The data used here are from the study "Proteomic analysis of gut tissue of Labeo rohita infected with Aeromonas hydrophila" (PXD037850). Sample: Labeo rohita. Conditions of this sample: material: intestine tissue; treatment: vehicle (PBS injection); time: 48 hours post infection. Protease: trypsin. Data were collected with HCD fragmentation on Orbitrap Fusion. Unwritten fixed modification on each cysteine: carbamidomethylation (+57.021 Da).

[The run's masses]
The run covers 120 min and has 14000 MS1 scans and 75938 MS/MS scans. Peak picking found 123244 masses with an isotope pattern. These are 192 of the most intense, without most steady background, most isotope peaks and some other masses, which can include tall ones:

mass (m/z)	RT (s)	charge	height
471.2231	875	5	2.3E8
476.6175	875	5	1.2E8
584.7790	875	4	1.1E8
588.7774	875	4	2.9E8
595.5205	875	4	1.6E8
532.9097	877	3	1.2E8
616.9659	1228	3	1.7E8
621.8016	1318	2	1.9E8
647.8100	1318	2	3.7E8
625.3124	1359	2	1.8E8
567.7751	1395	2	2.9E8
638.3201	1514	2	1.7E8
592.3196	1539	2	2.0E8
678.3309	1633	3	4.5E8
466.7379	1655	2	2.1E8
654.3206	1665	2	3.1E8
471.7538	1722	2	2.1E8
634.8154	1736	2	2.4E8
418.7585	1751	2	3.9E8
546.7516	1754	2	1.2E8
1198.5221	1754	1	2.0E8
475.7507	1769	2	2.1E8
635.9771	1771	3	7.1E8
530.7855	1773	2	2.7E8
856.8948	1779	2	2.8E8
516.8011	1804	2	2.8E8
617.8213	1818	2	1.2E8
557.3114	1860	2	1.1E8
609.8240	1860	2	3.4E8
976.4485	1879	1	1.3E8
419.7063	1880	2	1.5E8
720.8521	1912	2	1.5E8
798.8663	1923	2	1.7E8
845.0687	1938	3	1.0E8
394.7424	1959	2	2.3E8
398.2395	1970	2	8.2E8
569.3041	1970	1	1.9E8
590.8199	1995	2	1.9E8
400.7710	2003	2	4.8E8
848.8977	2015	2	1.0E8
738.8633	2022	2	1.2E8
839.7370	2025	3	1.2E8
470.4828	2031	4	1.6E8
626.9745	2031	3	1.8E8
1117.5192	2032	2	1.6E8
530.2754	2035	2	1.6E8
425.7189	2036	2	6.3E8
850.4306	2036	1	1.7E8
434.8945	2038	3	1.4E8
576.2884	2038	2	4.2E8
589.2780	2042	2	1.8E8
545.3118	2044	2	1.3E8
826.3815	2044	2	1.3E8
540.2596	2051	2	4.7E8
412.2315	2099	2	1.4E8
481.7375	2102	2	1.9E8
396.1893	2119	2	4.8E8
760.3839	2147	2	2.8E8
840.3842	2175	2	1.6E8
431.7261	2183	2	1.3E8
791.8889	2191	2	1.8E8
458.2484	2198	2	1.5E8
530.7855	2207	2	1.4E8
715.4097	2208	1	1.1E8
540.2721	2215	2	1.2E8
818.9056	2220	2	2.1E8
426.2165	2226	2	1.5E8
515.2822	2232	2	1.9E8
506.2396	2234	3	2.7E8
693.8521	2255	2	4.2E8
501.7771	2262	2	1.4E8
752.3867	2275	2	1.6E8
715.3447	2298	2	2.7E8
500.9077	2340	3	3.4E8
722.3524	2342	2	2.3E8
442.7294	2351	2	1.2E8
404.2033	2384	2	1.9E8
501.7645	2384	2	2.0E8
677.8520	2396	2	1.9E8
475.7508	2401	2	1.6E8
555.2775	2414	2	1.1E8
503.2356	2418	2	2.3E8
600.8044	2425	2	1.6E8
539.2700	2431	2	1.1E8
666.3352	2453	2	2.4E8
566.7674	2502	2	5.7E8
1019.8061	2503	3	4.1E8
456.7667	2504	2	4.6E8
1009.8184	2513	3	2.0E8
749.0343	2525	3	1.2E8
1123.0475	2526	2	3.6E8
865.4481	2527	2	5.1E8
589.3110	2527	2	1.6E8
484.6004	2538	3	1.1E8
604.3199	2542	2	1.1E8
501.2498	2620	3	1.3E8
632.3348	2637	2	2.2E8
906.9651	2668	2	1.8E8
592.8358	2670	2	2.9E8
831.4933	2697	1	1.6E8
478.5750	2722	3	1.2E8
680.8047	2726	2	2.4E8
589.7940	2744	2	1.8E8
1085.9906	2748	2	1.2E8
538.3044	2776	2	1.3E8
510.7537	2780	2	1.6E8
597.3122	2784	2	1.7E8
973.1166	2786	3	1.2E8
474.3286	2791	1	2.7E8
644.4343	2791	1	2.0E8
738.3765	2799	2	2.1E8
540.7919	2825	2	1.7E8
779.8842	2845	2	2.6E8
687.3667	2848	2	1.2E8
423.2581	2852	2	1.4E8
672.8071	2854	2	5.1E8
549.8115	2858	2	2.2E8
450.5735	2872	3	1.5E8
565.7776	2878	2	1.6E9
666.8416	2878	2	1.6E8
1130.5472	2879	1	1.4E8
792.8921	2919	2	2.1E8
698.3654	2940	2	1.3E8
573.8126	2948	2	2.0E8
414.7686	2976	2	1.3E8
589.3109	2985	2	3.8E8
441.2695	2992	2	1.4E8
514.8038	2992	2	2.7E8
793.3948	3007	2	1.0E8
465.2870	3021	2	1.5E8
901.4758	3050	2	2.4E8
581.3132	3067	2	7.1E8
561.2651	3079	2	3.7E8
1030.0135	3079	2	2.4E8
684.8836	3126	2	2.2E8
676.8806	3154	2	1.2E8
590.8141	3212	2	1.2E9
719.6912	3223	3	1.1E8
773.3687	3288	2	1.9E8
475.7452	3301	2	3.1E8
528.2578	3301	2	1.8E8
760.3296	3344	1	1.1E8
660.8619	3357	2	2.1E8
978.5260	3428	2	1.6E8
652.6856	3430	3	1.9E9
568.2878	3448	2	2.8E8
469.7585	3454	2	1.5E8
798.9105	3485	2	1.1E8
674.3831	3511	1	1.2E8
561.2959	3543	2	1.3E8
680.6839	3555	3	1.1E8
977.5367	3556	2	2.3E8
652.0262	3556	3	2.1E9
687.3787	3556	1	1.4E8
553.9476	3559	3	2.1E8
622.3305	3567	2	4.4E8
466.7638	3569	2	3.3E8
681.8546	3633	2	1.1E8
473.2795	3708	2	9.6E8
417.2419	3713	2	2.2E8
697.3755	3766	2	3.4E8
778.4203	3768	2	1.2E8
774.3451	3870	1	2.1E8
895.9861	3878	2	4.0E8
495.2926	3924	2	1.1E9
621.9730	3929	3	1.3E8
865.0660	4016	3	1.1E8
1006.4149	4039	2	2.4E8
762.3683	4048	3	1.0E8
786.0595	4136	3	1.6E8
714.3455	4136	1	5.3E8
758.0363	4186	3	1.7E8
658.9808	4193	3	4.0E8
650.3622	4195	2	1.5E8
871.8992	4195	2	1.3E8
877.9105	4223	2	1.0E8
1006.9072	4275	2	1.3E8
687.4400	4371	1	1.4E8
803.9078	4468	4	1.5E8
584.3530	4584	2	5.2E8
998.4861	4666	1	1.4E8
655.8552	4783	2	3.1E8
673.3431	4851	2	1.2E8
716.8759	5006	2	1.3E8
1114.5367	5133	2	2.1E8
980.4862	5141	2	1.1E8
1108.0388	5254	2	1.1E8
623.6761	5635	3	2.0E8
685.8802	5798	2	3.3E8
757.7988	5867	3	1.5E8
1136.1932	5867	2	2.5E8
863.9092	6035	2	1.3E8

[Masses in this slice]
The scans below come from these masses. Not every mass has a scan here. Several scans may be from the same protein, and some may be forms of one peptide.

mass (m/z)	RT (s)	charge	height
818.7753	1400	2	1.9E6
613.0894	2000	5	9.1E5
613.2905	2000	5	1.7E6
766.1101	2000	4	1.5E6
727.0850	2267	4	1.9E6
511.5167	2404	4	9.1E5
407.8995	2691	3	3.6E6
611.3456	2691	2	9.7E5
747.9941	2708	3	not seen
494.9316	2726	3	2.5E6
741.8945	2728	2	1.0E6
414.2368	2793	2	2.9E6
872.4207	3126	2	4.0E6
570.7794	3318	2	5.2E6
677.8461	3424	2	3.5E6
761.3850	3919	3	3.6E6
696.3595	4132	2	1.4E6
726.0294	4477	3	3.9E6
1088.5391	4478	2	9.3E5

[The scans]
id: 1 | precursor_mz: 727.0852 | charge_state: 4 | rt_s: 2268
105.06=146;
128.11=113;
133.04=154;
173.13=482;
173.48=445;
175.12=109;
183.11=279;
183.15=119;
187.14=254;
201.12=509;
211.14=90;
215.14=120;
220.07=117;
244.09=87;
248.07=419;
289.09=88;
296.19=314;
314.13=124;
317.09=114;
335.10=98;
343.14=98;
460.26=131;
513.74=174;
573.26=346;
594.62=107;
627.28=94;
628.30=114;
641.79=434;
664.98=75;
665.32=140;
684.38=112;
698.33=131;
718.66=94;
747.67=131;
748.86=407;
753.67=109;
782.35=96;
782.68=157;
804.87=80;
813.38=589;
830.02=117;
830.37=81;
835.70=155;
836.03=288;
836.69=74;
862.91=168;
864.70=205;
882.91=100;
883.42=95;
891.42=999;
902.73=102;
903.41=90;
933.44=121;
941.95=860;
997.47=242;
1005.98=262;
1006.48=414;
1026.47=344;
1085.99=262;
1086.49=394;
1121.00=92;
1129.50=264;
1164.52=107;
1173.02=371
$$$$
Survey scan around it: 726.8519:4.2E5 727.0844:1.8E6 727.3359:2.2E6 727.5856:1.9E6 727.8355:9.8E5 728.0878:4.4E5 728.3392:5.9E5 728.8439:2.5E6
Fragment ions: [(175.12, "y_1 +R"), (460.26, "y_3 +RE"), (573.26, "y_9++"), (641.79, "y_10++ +H"), (698.33, "y_11++ +I"), (748.86, "y_12++ +T"), (813.38, "y_13++ +E"), (862.91, "y_14++ +V"), (891.42, "y_15++ +G"), (594.62, "y_15+++"), (941.95, "y_16++ +T"), (628.30, "y_16+++"), (1005.98, "y_17++ +Q"), (1085.99, "y_18++ +C"), (1129.50, "y_19++ +S"), (1173.02, "y_20++ +S"), (782.35, "y_20+++"), (835.70, "y_21+++ +C"), (864.70, "y_22+++ +S"), (201.12, "b_2 +VT"), (804.87, "y_13-NH3++"), (882.91, "y_15-NH3++"), (933.44, "y_16-NH3++"), (997.47, "y_17-NH3++"), (1164.52, "y_20-NH3++"), (183.11, "b_2-H2O"), (296.19, "b_3-H2O"), (173.13, "a_2"), (187.14, "internal TL-CO"), (215.14, "internal TL"), (220.07, "internal SC-CO"), (248.07, "internal SC"), (289.09, "internal CQ"), (317.09, "internal SCS-H2O"), (335.10, "internal SCS"), (133.04, "immonium C(cam)"), (782.68, "y_20+++ M+1"), (836.03, "y_21+++ M+1"), (1006.48, "y_17++ M+1"), (1086.49, "y_18++ M+1")]
Possible sequences:
#1 VTLSCSSCQTGVETIHGQQQEDRER, confident

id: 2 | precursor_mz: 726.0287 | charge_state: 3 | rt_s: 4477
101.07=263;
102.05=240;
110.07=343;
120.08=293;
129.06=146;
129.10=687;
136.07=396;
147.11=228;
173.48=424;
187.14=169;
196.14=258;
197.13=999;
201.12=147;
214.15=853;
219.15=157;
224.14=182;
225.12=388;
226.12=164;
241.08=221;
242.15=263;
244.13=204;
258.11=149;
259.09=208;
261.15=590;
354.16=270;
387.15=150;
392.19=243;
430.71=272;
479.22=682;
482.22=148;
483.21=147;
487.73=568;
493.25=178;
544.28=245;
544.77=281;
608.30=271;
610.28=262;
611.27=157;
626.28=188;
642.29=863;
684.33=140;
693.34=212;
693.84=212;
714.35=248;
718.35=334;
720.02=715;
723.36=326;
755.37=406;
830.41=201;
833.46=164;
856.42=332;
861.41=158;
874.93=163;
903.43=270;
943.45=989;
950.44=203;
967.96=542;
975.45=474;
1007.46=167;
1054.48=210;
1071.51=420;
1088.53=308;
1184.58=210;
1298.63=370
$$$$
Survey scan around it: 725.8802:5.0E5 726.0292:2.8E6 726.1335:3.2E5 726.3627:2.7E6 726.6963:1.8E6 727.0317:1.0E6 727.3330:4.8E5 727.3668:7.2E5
Fragment ions: [(147.11, "y_1 +K"), (261.15, "y_2 +N"), (392.19, "y_3 +M"), (479.22, "y_4 +S"), (642.29, "y_5 +Y"), (755.37, "y_6 +L"), (856.42, "y_7 +T"), (943.45, "y_8 +S"), (1071.51, "y_9 +Q"), (1184.58, "y_10 +L"), (1298.63, "y_11 +N"), (718.35, "y_12++ +H"), (903.43, "y_15++ +EQI"), (967.96, "y_16++ +E"), (242.15, "b_2 +QL"), (129.10, "y_1-H2O"), (244.13, "y_2-NH3"), (1054.48, "y_9-NH3"), (830.41, "y_14-NH3++"), (224.14, "b_2-H2O"), (225.12, "b_2-NH3"), (354.16, "b_3-NH3"), (482.22, "b_4-H2O"), (483.21, "b_4-NH3"), (610.28, "b_5-H2O"), (723.36, "b_6-H2O"), (861.41, "b_7-NH3"), (430.71, "b_7-H2O++"), (975.45, "b_8-NH3"), (487.73, "b_8-H2O++"), (1088.53, "b_9-NH3"), (544.28, "b_9-H2O++"), (544.77, "b_9-NH3++"), (608.30, "b_10-H2O++"), (101.07, "a_1"), (214.15, "a_2"), (720.02, "precursor-H2O+++"), (241.08, "internal EE-H2O"), (258.11, "internal EQ"), (259.09, "internal EE"), (387.15, "internal EEQ"), (493.25, "internal QIHN"), (102.05, "immonium E"), (110.07, "immonium H"), (136.07, "immonium Y")]
Possible sequences:
#1 QLEEQIHNLQSTLYSMNK, confident

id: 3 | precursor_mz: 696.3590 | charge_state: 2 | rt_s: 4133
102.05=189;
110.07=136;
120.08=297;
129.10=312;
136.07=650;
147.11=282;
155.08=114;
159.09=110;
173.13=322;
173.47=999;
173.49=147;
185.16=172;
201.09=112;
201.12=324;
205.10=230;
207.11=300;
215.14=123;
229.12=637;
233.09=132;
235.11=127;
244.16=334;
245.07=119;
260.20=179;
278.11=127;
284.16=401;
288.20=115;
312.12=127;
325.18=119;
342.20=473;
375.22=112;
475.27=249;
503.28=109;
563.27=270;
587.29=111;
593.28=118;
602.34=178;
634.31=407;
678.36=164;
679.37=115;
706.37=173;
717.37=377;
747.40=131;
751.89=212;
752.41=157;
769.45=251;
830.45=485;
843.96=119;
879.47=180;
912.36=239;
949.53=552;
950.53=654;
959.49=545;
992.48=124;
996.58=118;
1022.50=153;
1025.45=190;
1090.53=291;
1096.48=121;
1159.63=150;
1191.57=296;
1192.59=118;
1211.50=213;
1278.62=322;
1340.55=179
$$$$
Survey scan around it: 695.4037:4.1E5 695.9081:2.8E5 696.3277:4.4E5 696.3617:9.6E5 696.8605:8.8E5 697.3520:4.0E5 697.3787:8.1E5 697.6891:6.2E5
Fragment ions: [(147.11, "y_1 +K"), (260.20, "y_2 +L"), (375.22, "y_3 +D"), (503.28, "y_4 +Q"), (602.34, "y_5 +V"), (717.37, "y_6 +D"), (830.45, "y_7 +I"), (959.49, "y_8 +E"), (1090.53, "y_9 +M"), (1191.57, "y_10 +T"), (1278.62, "y_11 +S"), (201.12, "b_2 +IS"), (129.10, "y_1-H2O"), (587.29, "y_10-H2O++"), (284.16, "b_3-H2O"), (173.13, "a_2"), (102.05, "immonium E")]
Possible sequences:
#1 ISTMEIDVQDLK, confident

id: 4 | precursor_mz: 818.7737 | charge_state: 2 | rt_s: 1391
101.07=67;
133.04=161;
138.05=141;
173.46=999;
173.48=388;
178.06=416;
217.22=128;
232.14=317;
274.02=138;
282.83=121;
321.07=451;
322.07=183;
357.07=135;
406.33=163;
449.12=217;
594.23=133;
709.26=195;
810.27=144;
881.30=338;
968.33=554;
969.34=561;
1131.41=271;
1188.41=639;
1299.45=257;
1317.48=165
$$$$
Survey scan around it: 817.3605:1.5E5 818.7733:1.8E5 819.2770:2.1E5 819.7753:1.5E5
Fragment ions: [(232.14, "y_2 +GR"), (594.23, "y_5 +CSD"), (709.26, "y_6 +D"), (881.30, "y_8 +GD"), (968.33, "y_9 +S"), (1131.41, "y_10 +Y"), (1188.41, "y_11 +G"), (321.07, "b_2 +CC"), (449.12, "b_3 +Q"), (1299.45, "y_12-NH3"), (133.04, "a_1"), (810.27, "precursor-NH3++"), (101.07, "immonium Q"), (969.34, "y_9 M+1")]
Possible sequences:
#1 CCQGYSGDDCSDGR, confident

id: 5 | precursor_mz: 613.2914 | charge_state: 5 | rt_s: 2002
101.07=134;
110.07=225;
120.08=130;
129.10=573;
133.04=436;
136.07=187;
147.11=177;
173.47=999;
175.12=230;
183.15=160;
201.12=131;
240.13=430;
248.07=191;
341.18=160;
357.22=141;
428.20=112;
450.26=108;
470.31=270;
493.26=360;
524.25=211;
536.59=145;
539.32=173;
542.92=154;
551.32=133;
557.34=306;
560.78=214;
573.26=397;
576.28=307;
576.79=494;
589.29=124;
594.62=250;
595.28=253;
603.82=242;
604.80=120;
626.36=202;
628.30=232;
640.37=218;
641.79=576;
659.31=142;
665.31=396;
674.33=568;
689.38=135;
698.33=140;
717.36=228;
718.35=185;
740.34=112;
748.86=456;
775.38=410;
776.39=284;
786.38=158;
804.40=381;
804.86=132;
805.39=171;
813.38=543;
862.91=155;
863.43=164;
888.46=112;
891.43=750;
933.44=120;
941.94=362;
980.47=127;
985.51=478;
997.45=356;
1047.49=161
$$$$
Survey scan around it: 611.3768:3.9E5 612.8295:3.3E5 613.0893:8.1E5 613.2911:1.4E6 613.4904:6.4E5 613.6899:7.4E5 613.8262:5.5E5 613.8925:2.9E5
Fragment ions: [(175.12, "y_1 +R"), (573.26, "y_9++"), (641.79, "y_10++ +H"), (428.20, "y_10+++"), (698.33, "y_11++ +I"), (748.86, "y_12++ +T"), (813.38, "y_13++ +E"), (862.91, "y_14++ +V"), (594.62, "y_15+++ +G"), (941.94, "y_16++ +T"), (628.30, "y_16+++"), (357.22, "b_3 +RVT"), (470.31, "b_4 +L"), (557.34, "b_5 +S"), (717.36, "b_6 +C"), (804.40, "b_7 +S"), (891.43, "b_8 +S"), (740.34, "y_12-NH3++"), (804.86, "y_13-NH3++"), (120.08, "b_2-NH3++"), (539.32, "b_5-H2O"), (786.38, "b_7-H2O"), (201.12, "internal VT"), (248.07, "internal SC"), (101.07, "immonium Q"), (110.07, "immonium H"), (133.04, "immonium C(cam)")]
Possible sequences:
#1 RVTLSCSSCQTGVETIHGQQQEDRER selected as M+1, confident

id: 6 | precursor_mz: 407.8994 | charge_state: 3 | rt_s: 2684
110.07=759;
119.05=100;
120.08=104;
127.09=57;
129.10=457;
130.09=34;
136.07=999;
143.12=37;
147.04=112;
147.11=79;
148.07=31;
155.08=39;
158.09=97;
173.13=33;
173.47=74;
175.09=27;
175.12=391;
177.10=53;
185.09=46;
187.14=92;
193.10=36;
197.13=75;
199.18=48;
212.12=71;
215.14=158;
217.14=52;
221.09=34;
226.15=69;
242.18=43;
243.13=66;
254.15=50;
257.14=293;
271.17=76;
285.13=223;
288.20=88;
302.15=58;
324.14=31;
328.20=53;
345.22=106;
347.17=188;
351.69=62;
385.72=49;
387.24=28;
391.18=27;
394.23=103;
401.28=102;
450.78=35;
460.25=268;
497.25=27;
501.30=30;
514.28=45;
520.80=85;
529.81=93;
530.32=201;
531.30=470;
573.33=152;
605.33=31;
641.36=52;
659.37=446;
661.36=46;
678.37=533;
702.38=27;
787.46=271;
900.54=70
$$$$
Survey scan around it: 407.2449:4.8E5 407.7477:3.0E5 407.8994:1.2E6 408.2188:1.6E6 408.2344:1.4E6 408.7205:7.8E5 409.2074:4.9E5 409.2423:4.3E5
Fragment ions: [(175.12, "y_1 +R"), (288.20, "y_2 +L"), (401.28, "y_3 +I"), (530.32, "y_4 +E"), (659.37, "y_5 +E"), (787.46, "y_6 +K"), (394.23, "y_6++"), (900.54, "y_7 +L"), (450.78, "y_7++"), (501.30, "y_8++ +T"), (529.81, "y_9++ +G"), (221.09, "b_2 +YG"), (158.09, "y_1-NH3"), (271.17, "y_2-NH3"), (641.36, "y_5-H2O"), (385.72, "y_6-NH3++"), (520.80, "y_9-H2O++"), (193.10, "a_2"), (136.07, "immonium Y")]
Possible sequences:
#1 YGTLKEEILR, confident

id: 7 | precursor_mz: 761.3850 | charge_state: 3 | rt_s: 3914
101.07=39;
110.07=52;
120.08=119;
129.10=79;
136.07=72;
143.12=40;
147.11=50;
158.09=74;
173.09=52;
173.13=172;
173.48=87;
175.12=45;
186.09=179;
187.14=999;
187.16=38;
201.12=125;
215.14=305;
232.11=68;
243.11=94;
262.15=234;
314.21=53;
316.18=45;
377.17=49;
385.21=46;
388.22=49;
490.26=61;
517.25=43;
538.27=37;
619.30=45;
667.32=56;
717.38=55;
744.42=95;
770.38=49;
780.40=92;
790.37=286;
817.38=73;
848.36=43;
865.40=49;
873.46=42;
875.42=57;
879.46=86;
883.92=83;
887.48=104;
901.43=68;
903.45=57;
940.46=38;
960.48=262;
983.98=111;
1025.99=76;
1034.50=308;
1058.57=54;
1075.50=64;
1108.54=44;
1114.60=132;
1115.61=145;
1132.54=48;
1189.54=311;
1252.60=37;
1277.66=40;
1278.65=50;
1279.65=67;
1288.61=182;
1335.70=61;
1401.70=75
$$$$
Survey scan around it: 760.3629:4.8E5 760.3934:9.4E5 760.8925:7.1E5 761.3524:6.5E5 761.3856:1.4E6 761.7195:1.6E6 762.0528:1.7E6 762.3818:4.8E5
Fragment ions: [(175.12, "y_1 +R"), (262.15, "y_2 +S"), (377.17, "y_3 +D"), (490.26, "y_4 +L"), (619.30, "y_5 +E"), (790.37, "y_7 +GN"), (903.45, "y_8 +I"), (960.48, "y_9 +G"), (1075.50, "y_10 +N(deam)"), (1132.54, "y_11 +G"), (1189.54, "y_12 +G"), (1288.61, "y_13 +V"), (1401.70, "y_14 +L"), (883.92, "y_17++ +NNH"), (940.46, "y_18++ +I"), (983.98, "y_19++ +S"), (1034.50, "y_20++ +T"), (215.14, "b_2 +TL"), (316.18, "b_3 +T"), (158.09, "y_1-NH3"), (875.42, "y_17-NH3++"), (1025.99, "y_20-NH3++"), (385.21, "b_4-H2O"), (187.14, "a_2"), (173.13, "internal SI-CO"), (201.12, "internal SI"), (110.07, "immonium H")]
Possible sequences:
#1 TLTSINNHLVGGN(deam)GIGNELDSR, confident

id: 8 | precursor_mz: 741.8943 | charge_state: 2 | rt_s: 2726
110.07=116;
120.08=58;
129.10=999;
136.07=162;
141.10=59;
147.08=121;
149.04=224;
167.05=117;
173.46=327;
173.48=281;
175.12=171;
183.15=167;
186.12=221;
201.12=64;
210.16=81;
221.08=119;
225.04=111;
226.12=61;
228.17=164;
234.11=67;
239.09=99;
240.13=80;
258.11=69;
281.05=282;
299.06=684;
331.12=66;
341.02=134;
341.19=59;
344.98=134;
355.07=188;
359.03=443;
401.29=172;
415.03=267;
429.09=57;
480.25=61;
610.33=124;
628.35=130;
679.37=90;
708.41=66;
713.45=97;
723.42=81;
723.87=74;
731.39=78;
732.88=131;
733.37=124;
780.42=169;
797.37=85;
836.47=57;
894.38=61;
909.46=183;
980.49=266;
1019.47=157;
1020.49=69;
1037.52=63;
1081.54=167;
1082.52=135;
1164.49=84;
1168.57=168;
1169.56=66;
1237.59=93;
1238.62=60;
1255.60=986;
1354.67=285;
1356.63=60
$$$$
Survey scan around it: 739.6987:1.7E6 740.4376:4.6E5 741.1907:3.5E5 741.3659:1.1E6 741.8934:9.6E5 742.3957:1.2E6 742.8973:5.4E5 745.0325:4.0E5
Fragment ions: [(175.12, "y_1 +R"), (401.29, "y_3 +IL"), (679.37, "y_5 +YD"), (780.42, "y_6 +T"), (909.46, "y_7 +E"), (980.49, "y_8 +A"), (1081.54, "y_9 +T"), (1168.57, "y_10 +S"), (1255.60, "y_11 +S"), (1354.67, "y_12 +V"), (228.17, "b_2 +KV"), (1237.59, "y_11-H2O"), (210.16, "b_2-H2O"), (732.88, "precursor-H2O++"), (733.37, "precursor-NH3++"), (136.07, "immonium Y")]
Possible sequences:
#1 KVSSTAETYDILR, confident

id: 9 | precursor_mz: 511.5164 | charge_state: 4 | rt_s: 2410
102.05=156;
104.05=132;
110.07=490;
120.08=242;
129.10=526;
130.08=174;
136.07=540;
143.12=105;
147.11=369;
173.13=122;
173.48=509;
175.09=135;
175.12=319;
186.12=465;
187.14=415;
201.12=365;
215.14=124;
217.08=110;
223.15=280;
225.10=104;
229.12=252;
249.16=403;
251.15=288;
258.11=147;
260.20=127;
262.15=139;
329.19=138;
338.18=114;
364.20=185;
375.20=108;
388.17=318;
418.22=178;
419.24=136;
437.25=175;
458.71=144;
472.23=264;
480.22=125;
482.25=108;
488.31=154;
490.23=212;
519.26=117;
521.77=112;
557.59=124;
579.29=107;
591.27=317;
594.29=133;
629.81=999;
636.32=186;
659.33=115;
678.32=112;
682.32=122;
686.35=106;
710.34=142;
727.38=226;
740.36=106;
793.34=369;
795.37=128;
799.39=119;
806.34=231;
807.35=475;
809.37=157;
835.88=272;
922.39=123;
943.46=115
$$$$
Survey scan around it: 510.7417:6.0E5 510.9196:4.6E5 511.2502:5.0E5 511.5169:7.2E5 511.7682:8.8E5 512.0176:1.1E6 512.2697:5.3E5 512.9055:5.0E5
Fragment ions: [(147.11, "y_1 +K"), (260.20, "y_2 +L"), (187.14, "y_3++ +L"), (488.31, "y_4 +D"), (251.15, "b_2 +HI"), (338.18, "b_3 +S"), (437.25, "b_4 +V"), (835.88, "b_14++"), (557.59, "b_14+++"), (129.10, "y_1-H2O"), (130.08, "y_1-NH3"), (419.24, "b_4-H2O"), (223.15, "a_2"), (102.05, "immonium E"), (104.05, "immonium M"), (110.07, "immonium H")]
Possible sequences:
#1 HISVMEQHHQQTVDLLK, confident

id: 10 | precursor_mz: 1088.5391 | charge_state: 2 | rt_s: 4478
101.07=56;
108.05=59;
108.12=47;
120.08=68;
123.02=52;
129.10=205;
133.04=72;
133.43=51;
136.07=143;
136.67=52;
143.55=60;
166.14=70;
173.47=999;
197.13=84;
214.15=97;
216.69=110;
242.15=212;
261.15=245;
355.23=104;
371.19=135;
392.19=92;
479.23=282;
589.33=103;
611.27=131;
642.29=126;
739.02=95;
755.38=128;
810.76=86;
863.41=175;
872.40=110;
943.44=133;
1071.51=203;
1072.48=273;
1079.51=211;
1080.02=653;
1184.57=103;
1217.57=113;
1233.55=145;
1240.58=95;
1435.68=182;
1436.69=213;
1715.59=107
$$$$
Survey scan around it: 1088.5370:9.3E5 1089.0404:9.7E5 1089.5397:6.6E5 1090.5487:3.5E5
The same neutral mass as scan 2, in a different charge state and at about the same time. Recurring here: scan 2's y_2, y_3, y_4, y_5, y_6, y_8, y_9 and y_10.
Fragment ions: [(261.15, "y_2 +NK"), (392.19, "y_3 +M"), (479.23, "y_4 +S"), (642.29, "y_5 +Y"), (755.38, "y_6 +L"), (943.44, "y_8 +ST"), (1071.51, "y_9 +Q"), (1184.57, "y_10 +L"), (1435.68, "y_12 +HN"), (242.15, "b_2 +QL"), (371.19, "b_3 +E"), (129.10, "y_1-H2O"), (611.27, "b_5-NH3"), (101.07, "a_1"), (214.15, "a_2"), (1079.51, "precursor-H2O++"), (1080.02, "precursor-NH3++"), (136.07, "immonium Y"), (1436.69, "y_12 M+1")]
Possible sequences:
#1 QLEEQIHNLQSTLYSMNK, confident

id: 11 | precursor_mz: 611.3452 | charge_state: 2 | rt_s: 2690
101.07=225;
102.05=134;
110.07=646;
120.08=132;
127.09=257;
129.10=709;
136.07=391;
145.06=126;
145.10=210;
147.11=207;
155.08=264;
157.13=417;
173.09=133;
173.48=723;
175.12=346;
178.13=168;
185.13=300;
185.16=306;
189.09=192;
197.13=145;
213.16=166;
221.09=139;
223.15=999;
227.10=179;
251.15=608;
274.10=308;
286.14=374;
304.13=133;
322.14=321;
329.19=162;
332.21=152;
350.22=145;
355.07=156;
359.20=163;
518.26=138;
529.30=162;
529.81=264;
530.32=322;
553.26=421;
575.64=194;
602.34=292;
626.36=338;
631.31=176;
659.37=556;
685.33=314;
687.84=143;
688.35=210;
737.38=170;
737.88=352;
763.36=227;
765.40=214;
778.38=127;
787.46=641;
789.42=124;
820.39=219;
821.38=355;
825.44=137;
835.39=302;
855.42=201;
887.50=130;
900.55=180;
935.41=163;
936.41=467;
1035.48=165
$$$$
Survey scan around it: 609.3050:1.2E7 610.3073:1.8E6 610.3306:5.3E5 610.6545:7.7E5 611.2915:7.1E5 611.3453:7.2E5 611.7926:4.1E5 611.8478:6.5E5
Same neutral mass as scan 6, at another charge and at about the same time. Shared peaks include that scan's b_2, y_1, y_5, y_6, y_7 and y_9++.
Fragment ions: [(175.12, "y_1 +R"), (659.37, "y_5"), (787.46, "y_6 +K"), (900.55, "y_7 +L"), (529.81, "y_9++ +GT"), (221.09, "b_2 +YG"), (322.14, "b_3 +T"), (304.13, "b_3-H2O"), (602.34, "precursor-H2O++"), (102.05, "immonium E"), (136.07, "immonium Y"), (530.32, "y_9++ M+1")]
Possible sequences:
#1 YGTLKEEILR, confident

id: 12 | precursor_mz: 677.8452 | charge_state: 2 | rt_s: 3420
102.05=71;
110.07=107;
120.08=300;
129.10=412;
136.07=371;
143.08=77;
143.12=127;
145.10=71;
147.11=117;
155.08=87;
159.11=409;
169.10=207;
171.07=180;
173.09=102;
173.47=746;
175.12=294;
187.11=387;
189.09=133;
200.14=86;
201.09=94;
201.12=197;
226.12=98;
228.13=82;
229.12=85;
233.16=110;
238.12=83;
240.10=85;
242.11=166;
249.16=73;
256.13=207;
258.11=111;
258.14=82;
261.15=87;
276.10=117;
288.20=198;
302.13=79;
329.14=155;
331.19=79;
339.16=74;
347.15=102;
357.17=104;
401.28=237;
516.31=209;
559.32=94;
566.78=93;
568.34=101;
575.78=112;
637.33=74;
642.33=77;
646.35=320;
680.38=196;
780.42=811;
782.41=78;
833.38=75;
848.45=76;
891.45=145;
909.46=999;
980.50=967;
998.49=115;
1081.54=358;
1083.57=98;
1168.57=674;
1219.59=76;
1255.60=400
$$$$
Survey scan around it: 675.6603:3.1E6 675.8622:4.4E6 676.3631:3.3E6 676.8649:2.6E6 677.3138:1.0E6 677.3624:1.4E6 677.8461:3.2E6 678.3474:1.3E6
Compared with scan 8, the neutral mass is about 128.10 Da lighter. Recurring here: scan 8's y_1, y_3, y_6, y_7, y_8, y_9, y_10 and y_11.
Fragment ions: [(175.12, "y_1 +R"), (288.20, "y_2 +L"), (401.28, "y_3 +I"), (516.31, "y_4 +D"), (780.42, "y_6 +TY"), (909.46, "y_7 +E"), (980.50, "y_8 +A"), (1081.54, "y_9 +T"), (1168.57, "y_10 +S"), (1255.60, "y_11 +S"), (187.11, "b_2 +VS"), (891.45, "y_7-H2O"), (575.78, "y_10-H2O++"), (169.10, "b_2-H2O"), (256.13, "b_3-H2O"), (357.17, "b_4-H2O"), (159.11, "a_2"), (145.10, "internal TA-CO"), (155.08, "internal TA-H2O"), (171.07, "internal ST-H2O"), (173.09, "internal TA"), (189.09, "internal ST"), (201.09, "internal AE"), (201.12, "internal DI-CO"), (229.12, "internal DI"), (302.13, "internal TAE"), (347.15, "internal SSTA"), (102.05, "immonium E"), (136.07, "immonium Y")]
Possible sequences:
#1 VSSTAETYDILR, confident

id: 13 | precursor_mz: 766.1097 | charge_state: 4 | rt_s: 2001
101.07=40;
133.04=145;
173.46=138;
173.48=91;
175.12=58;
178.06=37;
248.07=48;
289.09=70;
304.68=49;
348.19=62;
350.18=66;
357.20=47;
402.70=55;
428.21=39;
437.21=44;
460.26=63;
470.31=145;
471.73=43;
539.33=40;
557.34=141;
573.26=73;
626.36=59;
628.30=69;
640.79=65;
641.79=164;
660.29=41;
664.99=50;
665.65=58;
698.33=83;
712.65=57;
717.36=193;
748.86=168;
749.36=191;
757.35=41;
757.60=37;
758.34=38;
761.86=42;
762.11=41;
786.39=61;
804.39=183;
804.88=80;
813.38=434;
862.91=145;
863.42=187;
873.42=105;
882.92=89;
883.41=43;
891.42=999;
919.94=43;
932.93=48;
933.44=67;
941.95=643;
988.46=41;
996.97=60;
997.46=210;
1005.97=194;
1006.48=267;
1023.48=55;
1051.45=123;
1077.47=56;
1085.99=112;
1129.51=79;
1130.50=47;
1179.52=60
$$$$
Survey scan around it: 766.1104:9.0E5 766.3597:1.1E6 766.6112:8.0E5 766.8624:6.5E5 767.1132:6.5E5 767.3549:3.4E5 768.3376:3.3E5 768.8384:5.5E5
Compared with scan 1, this peptide measures about 156.10 Da heavier. Shared peaks include scan 1's y_12++, y_13++, y_14++, y_16++, y_16+++, y_17++, y_18++ and y_19++.
Fragment ions: [(175.12, "y_1 +R"), (460.26, "y_3 +RE"), (573.26, "y_9++"), (641.79, "y_10++ +H"), (698.33, "y_11++ +I"), (748.86, "y_12++ +T"), (813.38, "y_13++ +E"), (862.91, "y_14++ +V"), (941.95, "y_16++ +TG"), (628.30, "y_16+++"), (1005.97, "y_17++ +Q"), (1085.99, "y_18++ +C"), (1129.51, "y_19++ +S"), (470.31, "b_4"), (557.34, "b_5 +S"), (717.36, "b_6 +C"), (804.39, "b_7 +S"), (402.70, "b_7++"), (891.42, "b_8 +S"), (1051.45, "b_9 +C"), (1179.52, "b_10 +Q"), (640.79, "b_11++ +T"), (471.73, "y_7-H2O++"), (804.88, "y_13-NH3++"), (882.92, "y_15-NH3++"), (932.93, "y_16-H2O++"), (933.44, "y_16-NH3++"), (996.97, "y_17-H2O++"), (997.46, "y_17-NH3++"), (1077.47, "y_18-NH3++"), (539.33, "b_5-H2O"), (350.18, "b_6-H2O++"), (786.39, "b_7-H2O"), (873.42, "b_8-H2O"), (437.21, "b_8-H2O++"), (660.29, "b_12-H2O++"), (761.86, "precursor-NH3++++"), (248.07, "internal SC"), (289.09, "internal CQ"), (101.07, "immonium Q"), (133.04, "immonium C(cam)"), (749.36, "y_12++ M+1"), (762.11, "precursor-NH3++++ M+1"), (863.42, "y_14++ M+1"), (1006.48, "y_17++ M+1")]
Possible sequences:
#1 RVTLSCSSCQTGVETIHGQQQEDRER, confident

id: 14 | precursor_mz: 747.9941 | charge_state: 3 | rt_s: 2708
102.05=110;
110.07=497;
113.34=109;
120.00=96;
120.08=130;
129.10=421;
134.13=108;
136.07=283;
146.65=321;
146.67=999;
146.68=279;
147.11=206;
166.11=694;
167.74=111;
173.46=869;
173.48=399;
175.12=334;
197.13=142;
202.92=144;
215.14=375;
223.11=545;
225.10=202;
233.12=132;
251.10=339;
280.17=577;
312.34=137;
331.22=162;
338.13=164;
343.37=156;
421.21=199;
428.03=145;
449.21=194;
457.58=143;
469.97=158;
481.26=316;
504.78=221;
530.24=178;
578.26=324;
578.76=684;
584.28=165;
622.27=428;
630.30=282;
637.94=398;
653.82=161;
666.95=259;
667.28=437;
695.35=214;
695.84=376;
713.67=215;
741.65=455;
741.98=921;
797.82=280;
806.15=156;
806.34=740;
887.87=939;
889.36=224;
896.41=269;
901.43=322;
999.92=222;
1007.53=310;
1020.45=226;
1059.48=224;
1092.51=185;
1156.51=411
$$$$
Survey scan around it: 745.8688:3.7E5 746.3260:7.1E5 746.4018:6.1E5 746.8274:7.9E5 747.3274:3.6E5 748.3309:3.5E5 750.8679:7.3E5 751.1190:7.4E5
Fragment ions: [(175.12, "y_1 +R"), (331.22, "y_2 +R"), (166.11, "y_2++"), (280.17, "y_4++ +LD"), (481.26, "y_8++"), (806.34, "y_13++"), (887.87, "y_14++ +Y"), (637.94, "y_15+++ +H"), (999.92, "y_16++ +S"), (666.95, "y_16+++"), (630.30, "b_5"), (1059.48, "y_9-NH3"), (797.82, "y_13-NH3++"), (449.21, "b_4-H2O"), (889.36, "b_15-H2O++"), (102.05, "a_1"), (215.14, "a_2"), (741.65, "precursor-H2O+++"), (741.98, "precursor-NH3+++"), (110.07, "immonium H"), (136.07, "immonium Y"), (667.28, "y_16+++ M+1")]
Possible sequences:
#1 ELSHYQSCCDSLSDLDRR selected as M+1, probable

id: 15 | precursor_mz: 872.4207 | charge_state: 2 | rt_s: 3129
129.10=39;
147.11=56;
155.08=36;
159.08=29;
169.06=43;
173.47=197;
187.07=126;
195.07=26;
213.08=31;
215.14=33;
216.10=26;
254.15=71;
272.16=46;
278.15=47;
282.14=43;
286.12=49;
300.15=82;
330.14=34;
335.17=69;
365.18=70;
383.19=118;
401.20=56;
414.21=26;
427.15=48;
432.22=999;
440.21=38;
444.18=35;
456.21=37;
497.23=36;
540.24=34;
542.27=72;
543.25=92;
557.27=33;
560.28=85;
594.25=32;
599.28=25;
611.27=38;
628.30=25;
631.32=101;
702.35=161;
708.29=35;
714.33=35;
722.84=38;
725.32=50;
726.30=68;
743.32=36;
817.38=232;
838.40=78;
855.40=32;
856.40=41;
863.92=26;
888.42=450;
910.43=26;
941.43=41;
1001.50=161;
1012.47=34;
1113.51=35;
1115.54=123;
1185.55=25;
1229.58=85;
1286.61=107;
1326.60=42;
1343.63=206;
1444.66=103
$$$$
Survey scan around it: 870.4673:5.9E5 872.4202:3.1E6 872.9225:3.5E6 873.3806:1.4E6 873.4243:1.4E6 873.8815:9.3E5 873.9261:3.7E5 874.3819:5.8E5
Fragment ions: [(147.11, "y_1 +K"), (278.15, "y_2 +M"), (335.17, "y_3 +G"), (432.22, "y_4 +P"), (560.28, "y_5 +Q"), (631.32, "y_6 +A"), (702.35, "y_7 +A"), (817.38, "y_8 +D"), (888.42, "y_9 +A"), (1001.50, "y_10 +L"), (1115.54, "y_11 +N"), (1229.58, "y_12 +N"), (1286.61, "y_13 +G"), (1343.63, "y_14 +G"), (1444.66, "y_15 +T"), (722.84, "y_15++"), (187.07, "b_2 +EG"), (300.15, "b_3 +I"), (401.20, "b_4 +T"), (743.32, "b_8"), (856.40, "b_9 +L"), (1113.51, "b_12 +ADA"), (129.10, "y_1-H2O"), (414.21, "y_4-H2O"), (543.25, "y_5-NH3"), (1326.60, "y_14-NH3"), (714.33, "y_15-NH3++"), (169.06, "b_2-H2O"), (282.14, "b_3-H2O"), (383.19, "b_4-H2O"), (440.21, "b_5-H2O"), (497.23, "b_6-H2O"), (611.27, "b_7-H2O"), (725.32, "b_8-H2O"), (726.30, "b_8-NH3"), (838.40, "b_9-H2O"), (910.43, "b_10-NH3"), (159.08, "a_2"), (272.16, "a_3"), (155.08, "internal PG"), (215.14, "internal IT"), (216.10, "internal TGG"), (286.12, "internal PGM"), (330.14, "internal TGGN")]
Possible sequences:
#1 EGITGGNNLADAAQPGMK, confident

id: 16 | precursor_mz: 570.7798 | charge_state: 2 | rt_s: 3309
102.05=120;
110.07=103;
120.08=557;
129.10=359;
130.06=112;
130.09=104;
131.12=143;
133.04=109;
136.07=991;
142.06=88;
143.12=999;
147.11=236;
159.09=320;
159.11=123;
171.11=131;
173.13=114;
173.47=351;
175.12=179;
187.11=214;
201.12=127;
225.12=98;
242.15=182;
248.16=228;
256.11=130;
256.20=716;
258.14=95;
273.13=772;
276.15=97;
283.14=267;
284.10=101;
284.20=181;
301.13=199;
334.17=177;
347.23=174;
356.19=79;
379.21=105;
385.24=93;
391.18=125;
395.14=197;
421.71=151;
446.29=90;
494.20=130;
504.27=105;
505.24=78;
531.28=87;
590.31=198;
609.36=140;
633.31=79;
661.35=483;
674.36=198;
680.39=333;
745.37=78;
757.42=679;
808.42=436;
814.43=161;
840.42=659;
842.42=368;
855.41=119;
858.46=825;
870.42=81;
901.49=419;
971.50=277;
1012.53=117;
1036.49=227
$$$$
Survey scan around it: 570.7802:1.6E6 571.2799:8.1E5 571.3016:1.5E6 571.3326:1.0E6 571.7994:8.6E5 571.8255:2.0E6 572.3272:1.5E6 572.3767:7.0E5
Fragment ions: [(147.11, "y_1 +K"), (248.16, "y_2 +T"), (347.23, "y_3 +V"), (446.29, "y_4 +V"), (609.36, "y_5 +Y"), (680.39, "y_6 +A"), (840.42, "y_7 +C"), (301.13, "b_2 +NW"), (129.10, "y_1-H2O"), (130.09, "y_1-NH3"), (505.24, "y_8-NH3++"), (284.10, "b_2-NH3"), (273.13, "a_2"), (334.17, "internal AYV"), (395.14, "internal CAY"), (494.20, "internal CAYV"), (133.04, "immonium C(cam)"), (136.07, "immonium Y"), (159.09, "immonium W")]
Possible sequences:
#1 NWCAYVVTK, confident

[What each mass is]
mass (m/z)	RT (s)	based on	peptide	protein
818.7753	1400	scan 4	CCQGYSGDDCSDGR	EMILIN-1-like protein (A0A498LDT5)
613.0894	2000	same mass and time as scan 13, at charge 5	RVTLSCSSCQTGVETIHGQQQEDRER	EMILIN-1-like protein (A0A498LDT5)
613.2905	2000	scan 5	RVTLSCSSCQTGVETIHGQQQEDRER selected as M+1	EMILIN-1-like protein (A0A498LDT5)
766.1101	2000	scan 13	RVTLSCSSCQTGVETIHGQQQEDRER	EMILIN-1-like protein (A0A498LDT5)
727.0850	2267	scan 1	VTLSCSSCQTGVETIHGQQQEDRER	EMILIN-1-like protein (A0A498LDT5)
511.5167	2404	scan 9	HISVMEQHHQQTVDLLK	EMILIN-1-like protein (A0A498LDT5)
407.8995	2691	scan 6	YGTLKEEILR	EMILIN-1-like protein (A0A498LDT5)
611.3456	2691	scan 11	YGTLKEEILR	EMILIN-1-like protein (A0A498LDT5)
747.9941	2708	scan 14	ELSHYQSCCDSLSDLDRR selected as M+1	EMILIN-1-like protein (A0A498LDT5)
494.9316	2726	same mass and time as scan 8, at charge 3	KVSSTAETYDILR	EMILIN-1-like protein (A0A498LDT5)
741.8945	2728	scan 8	KVSSTAETYDILR	EMILIN-1-like protein (A0A498LDT5)
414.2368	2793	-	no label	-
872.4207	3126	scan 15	EGITGGNNLADAAQPGMK	EMILIN-1-like protein (A0A498LDT5)
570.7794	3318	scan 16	NWCAYVVTK	EMILIN-1-like protein (A0A498LDT5)
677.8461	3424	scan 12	VSSTAETYDILR	EMILIN-1-like protein (A0A498LDT5)
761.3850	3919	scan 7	TLTSINNHLVGGN(deam)GIGNELDSR	EMILIN-1-like protein (A0A498LDT5)
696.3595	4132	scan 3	ISTMEIDVQDLK	EMILIN-1-like protein (A0A498LDT5)
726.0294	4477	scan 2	QLEEQIHNLQSTLYSMNK	EMILIN-1-like protein (A0A498LDT5)
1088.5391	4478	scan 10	QLEEQIHNLQSTLYSMNK	EMILIN-1-like protein (A0A498LDT5)

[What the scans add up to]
- Scans 1, 2, 3, 4, 5, 6, 7, 8, 9, 10, 11, 12, 13, 14, 15 and 16: 13 peptides of EMILIN-1-like protein (ROHU_027317, A0A498LDT5). These scans cover residues 17-25, 79-92, 109-126, 135-152, 175-206, 211-236, 243-259, 261-278, 285-297 and 377-388 of its 972 residues.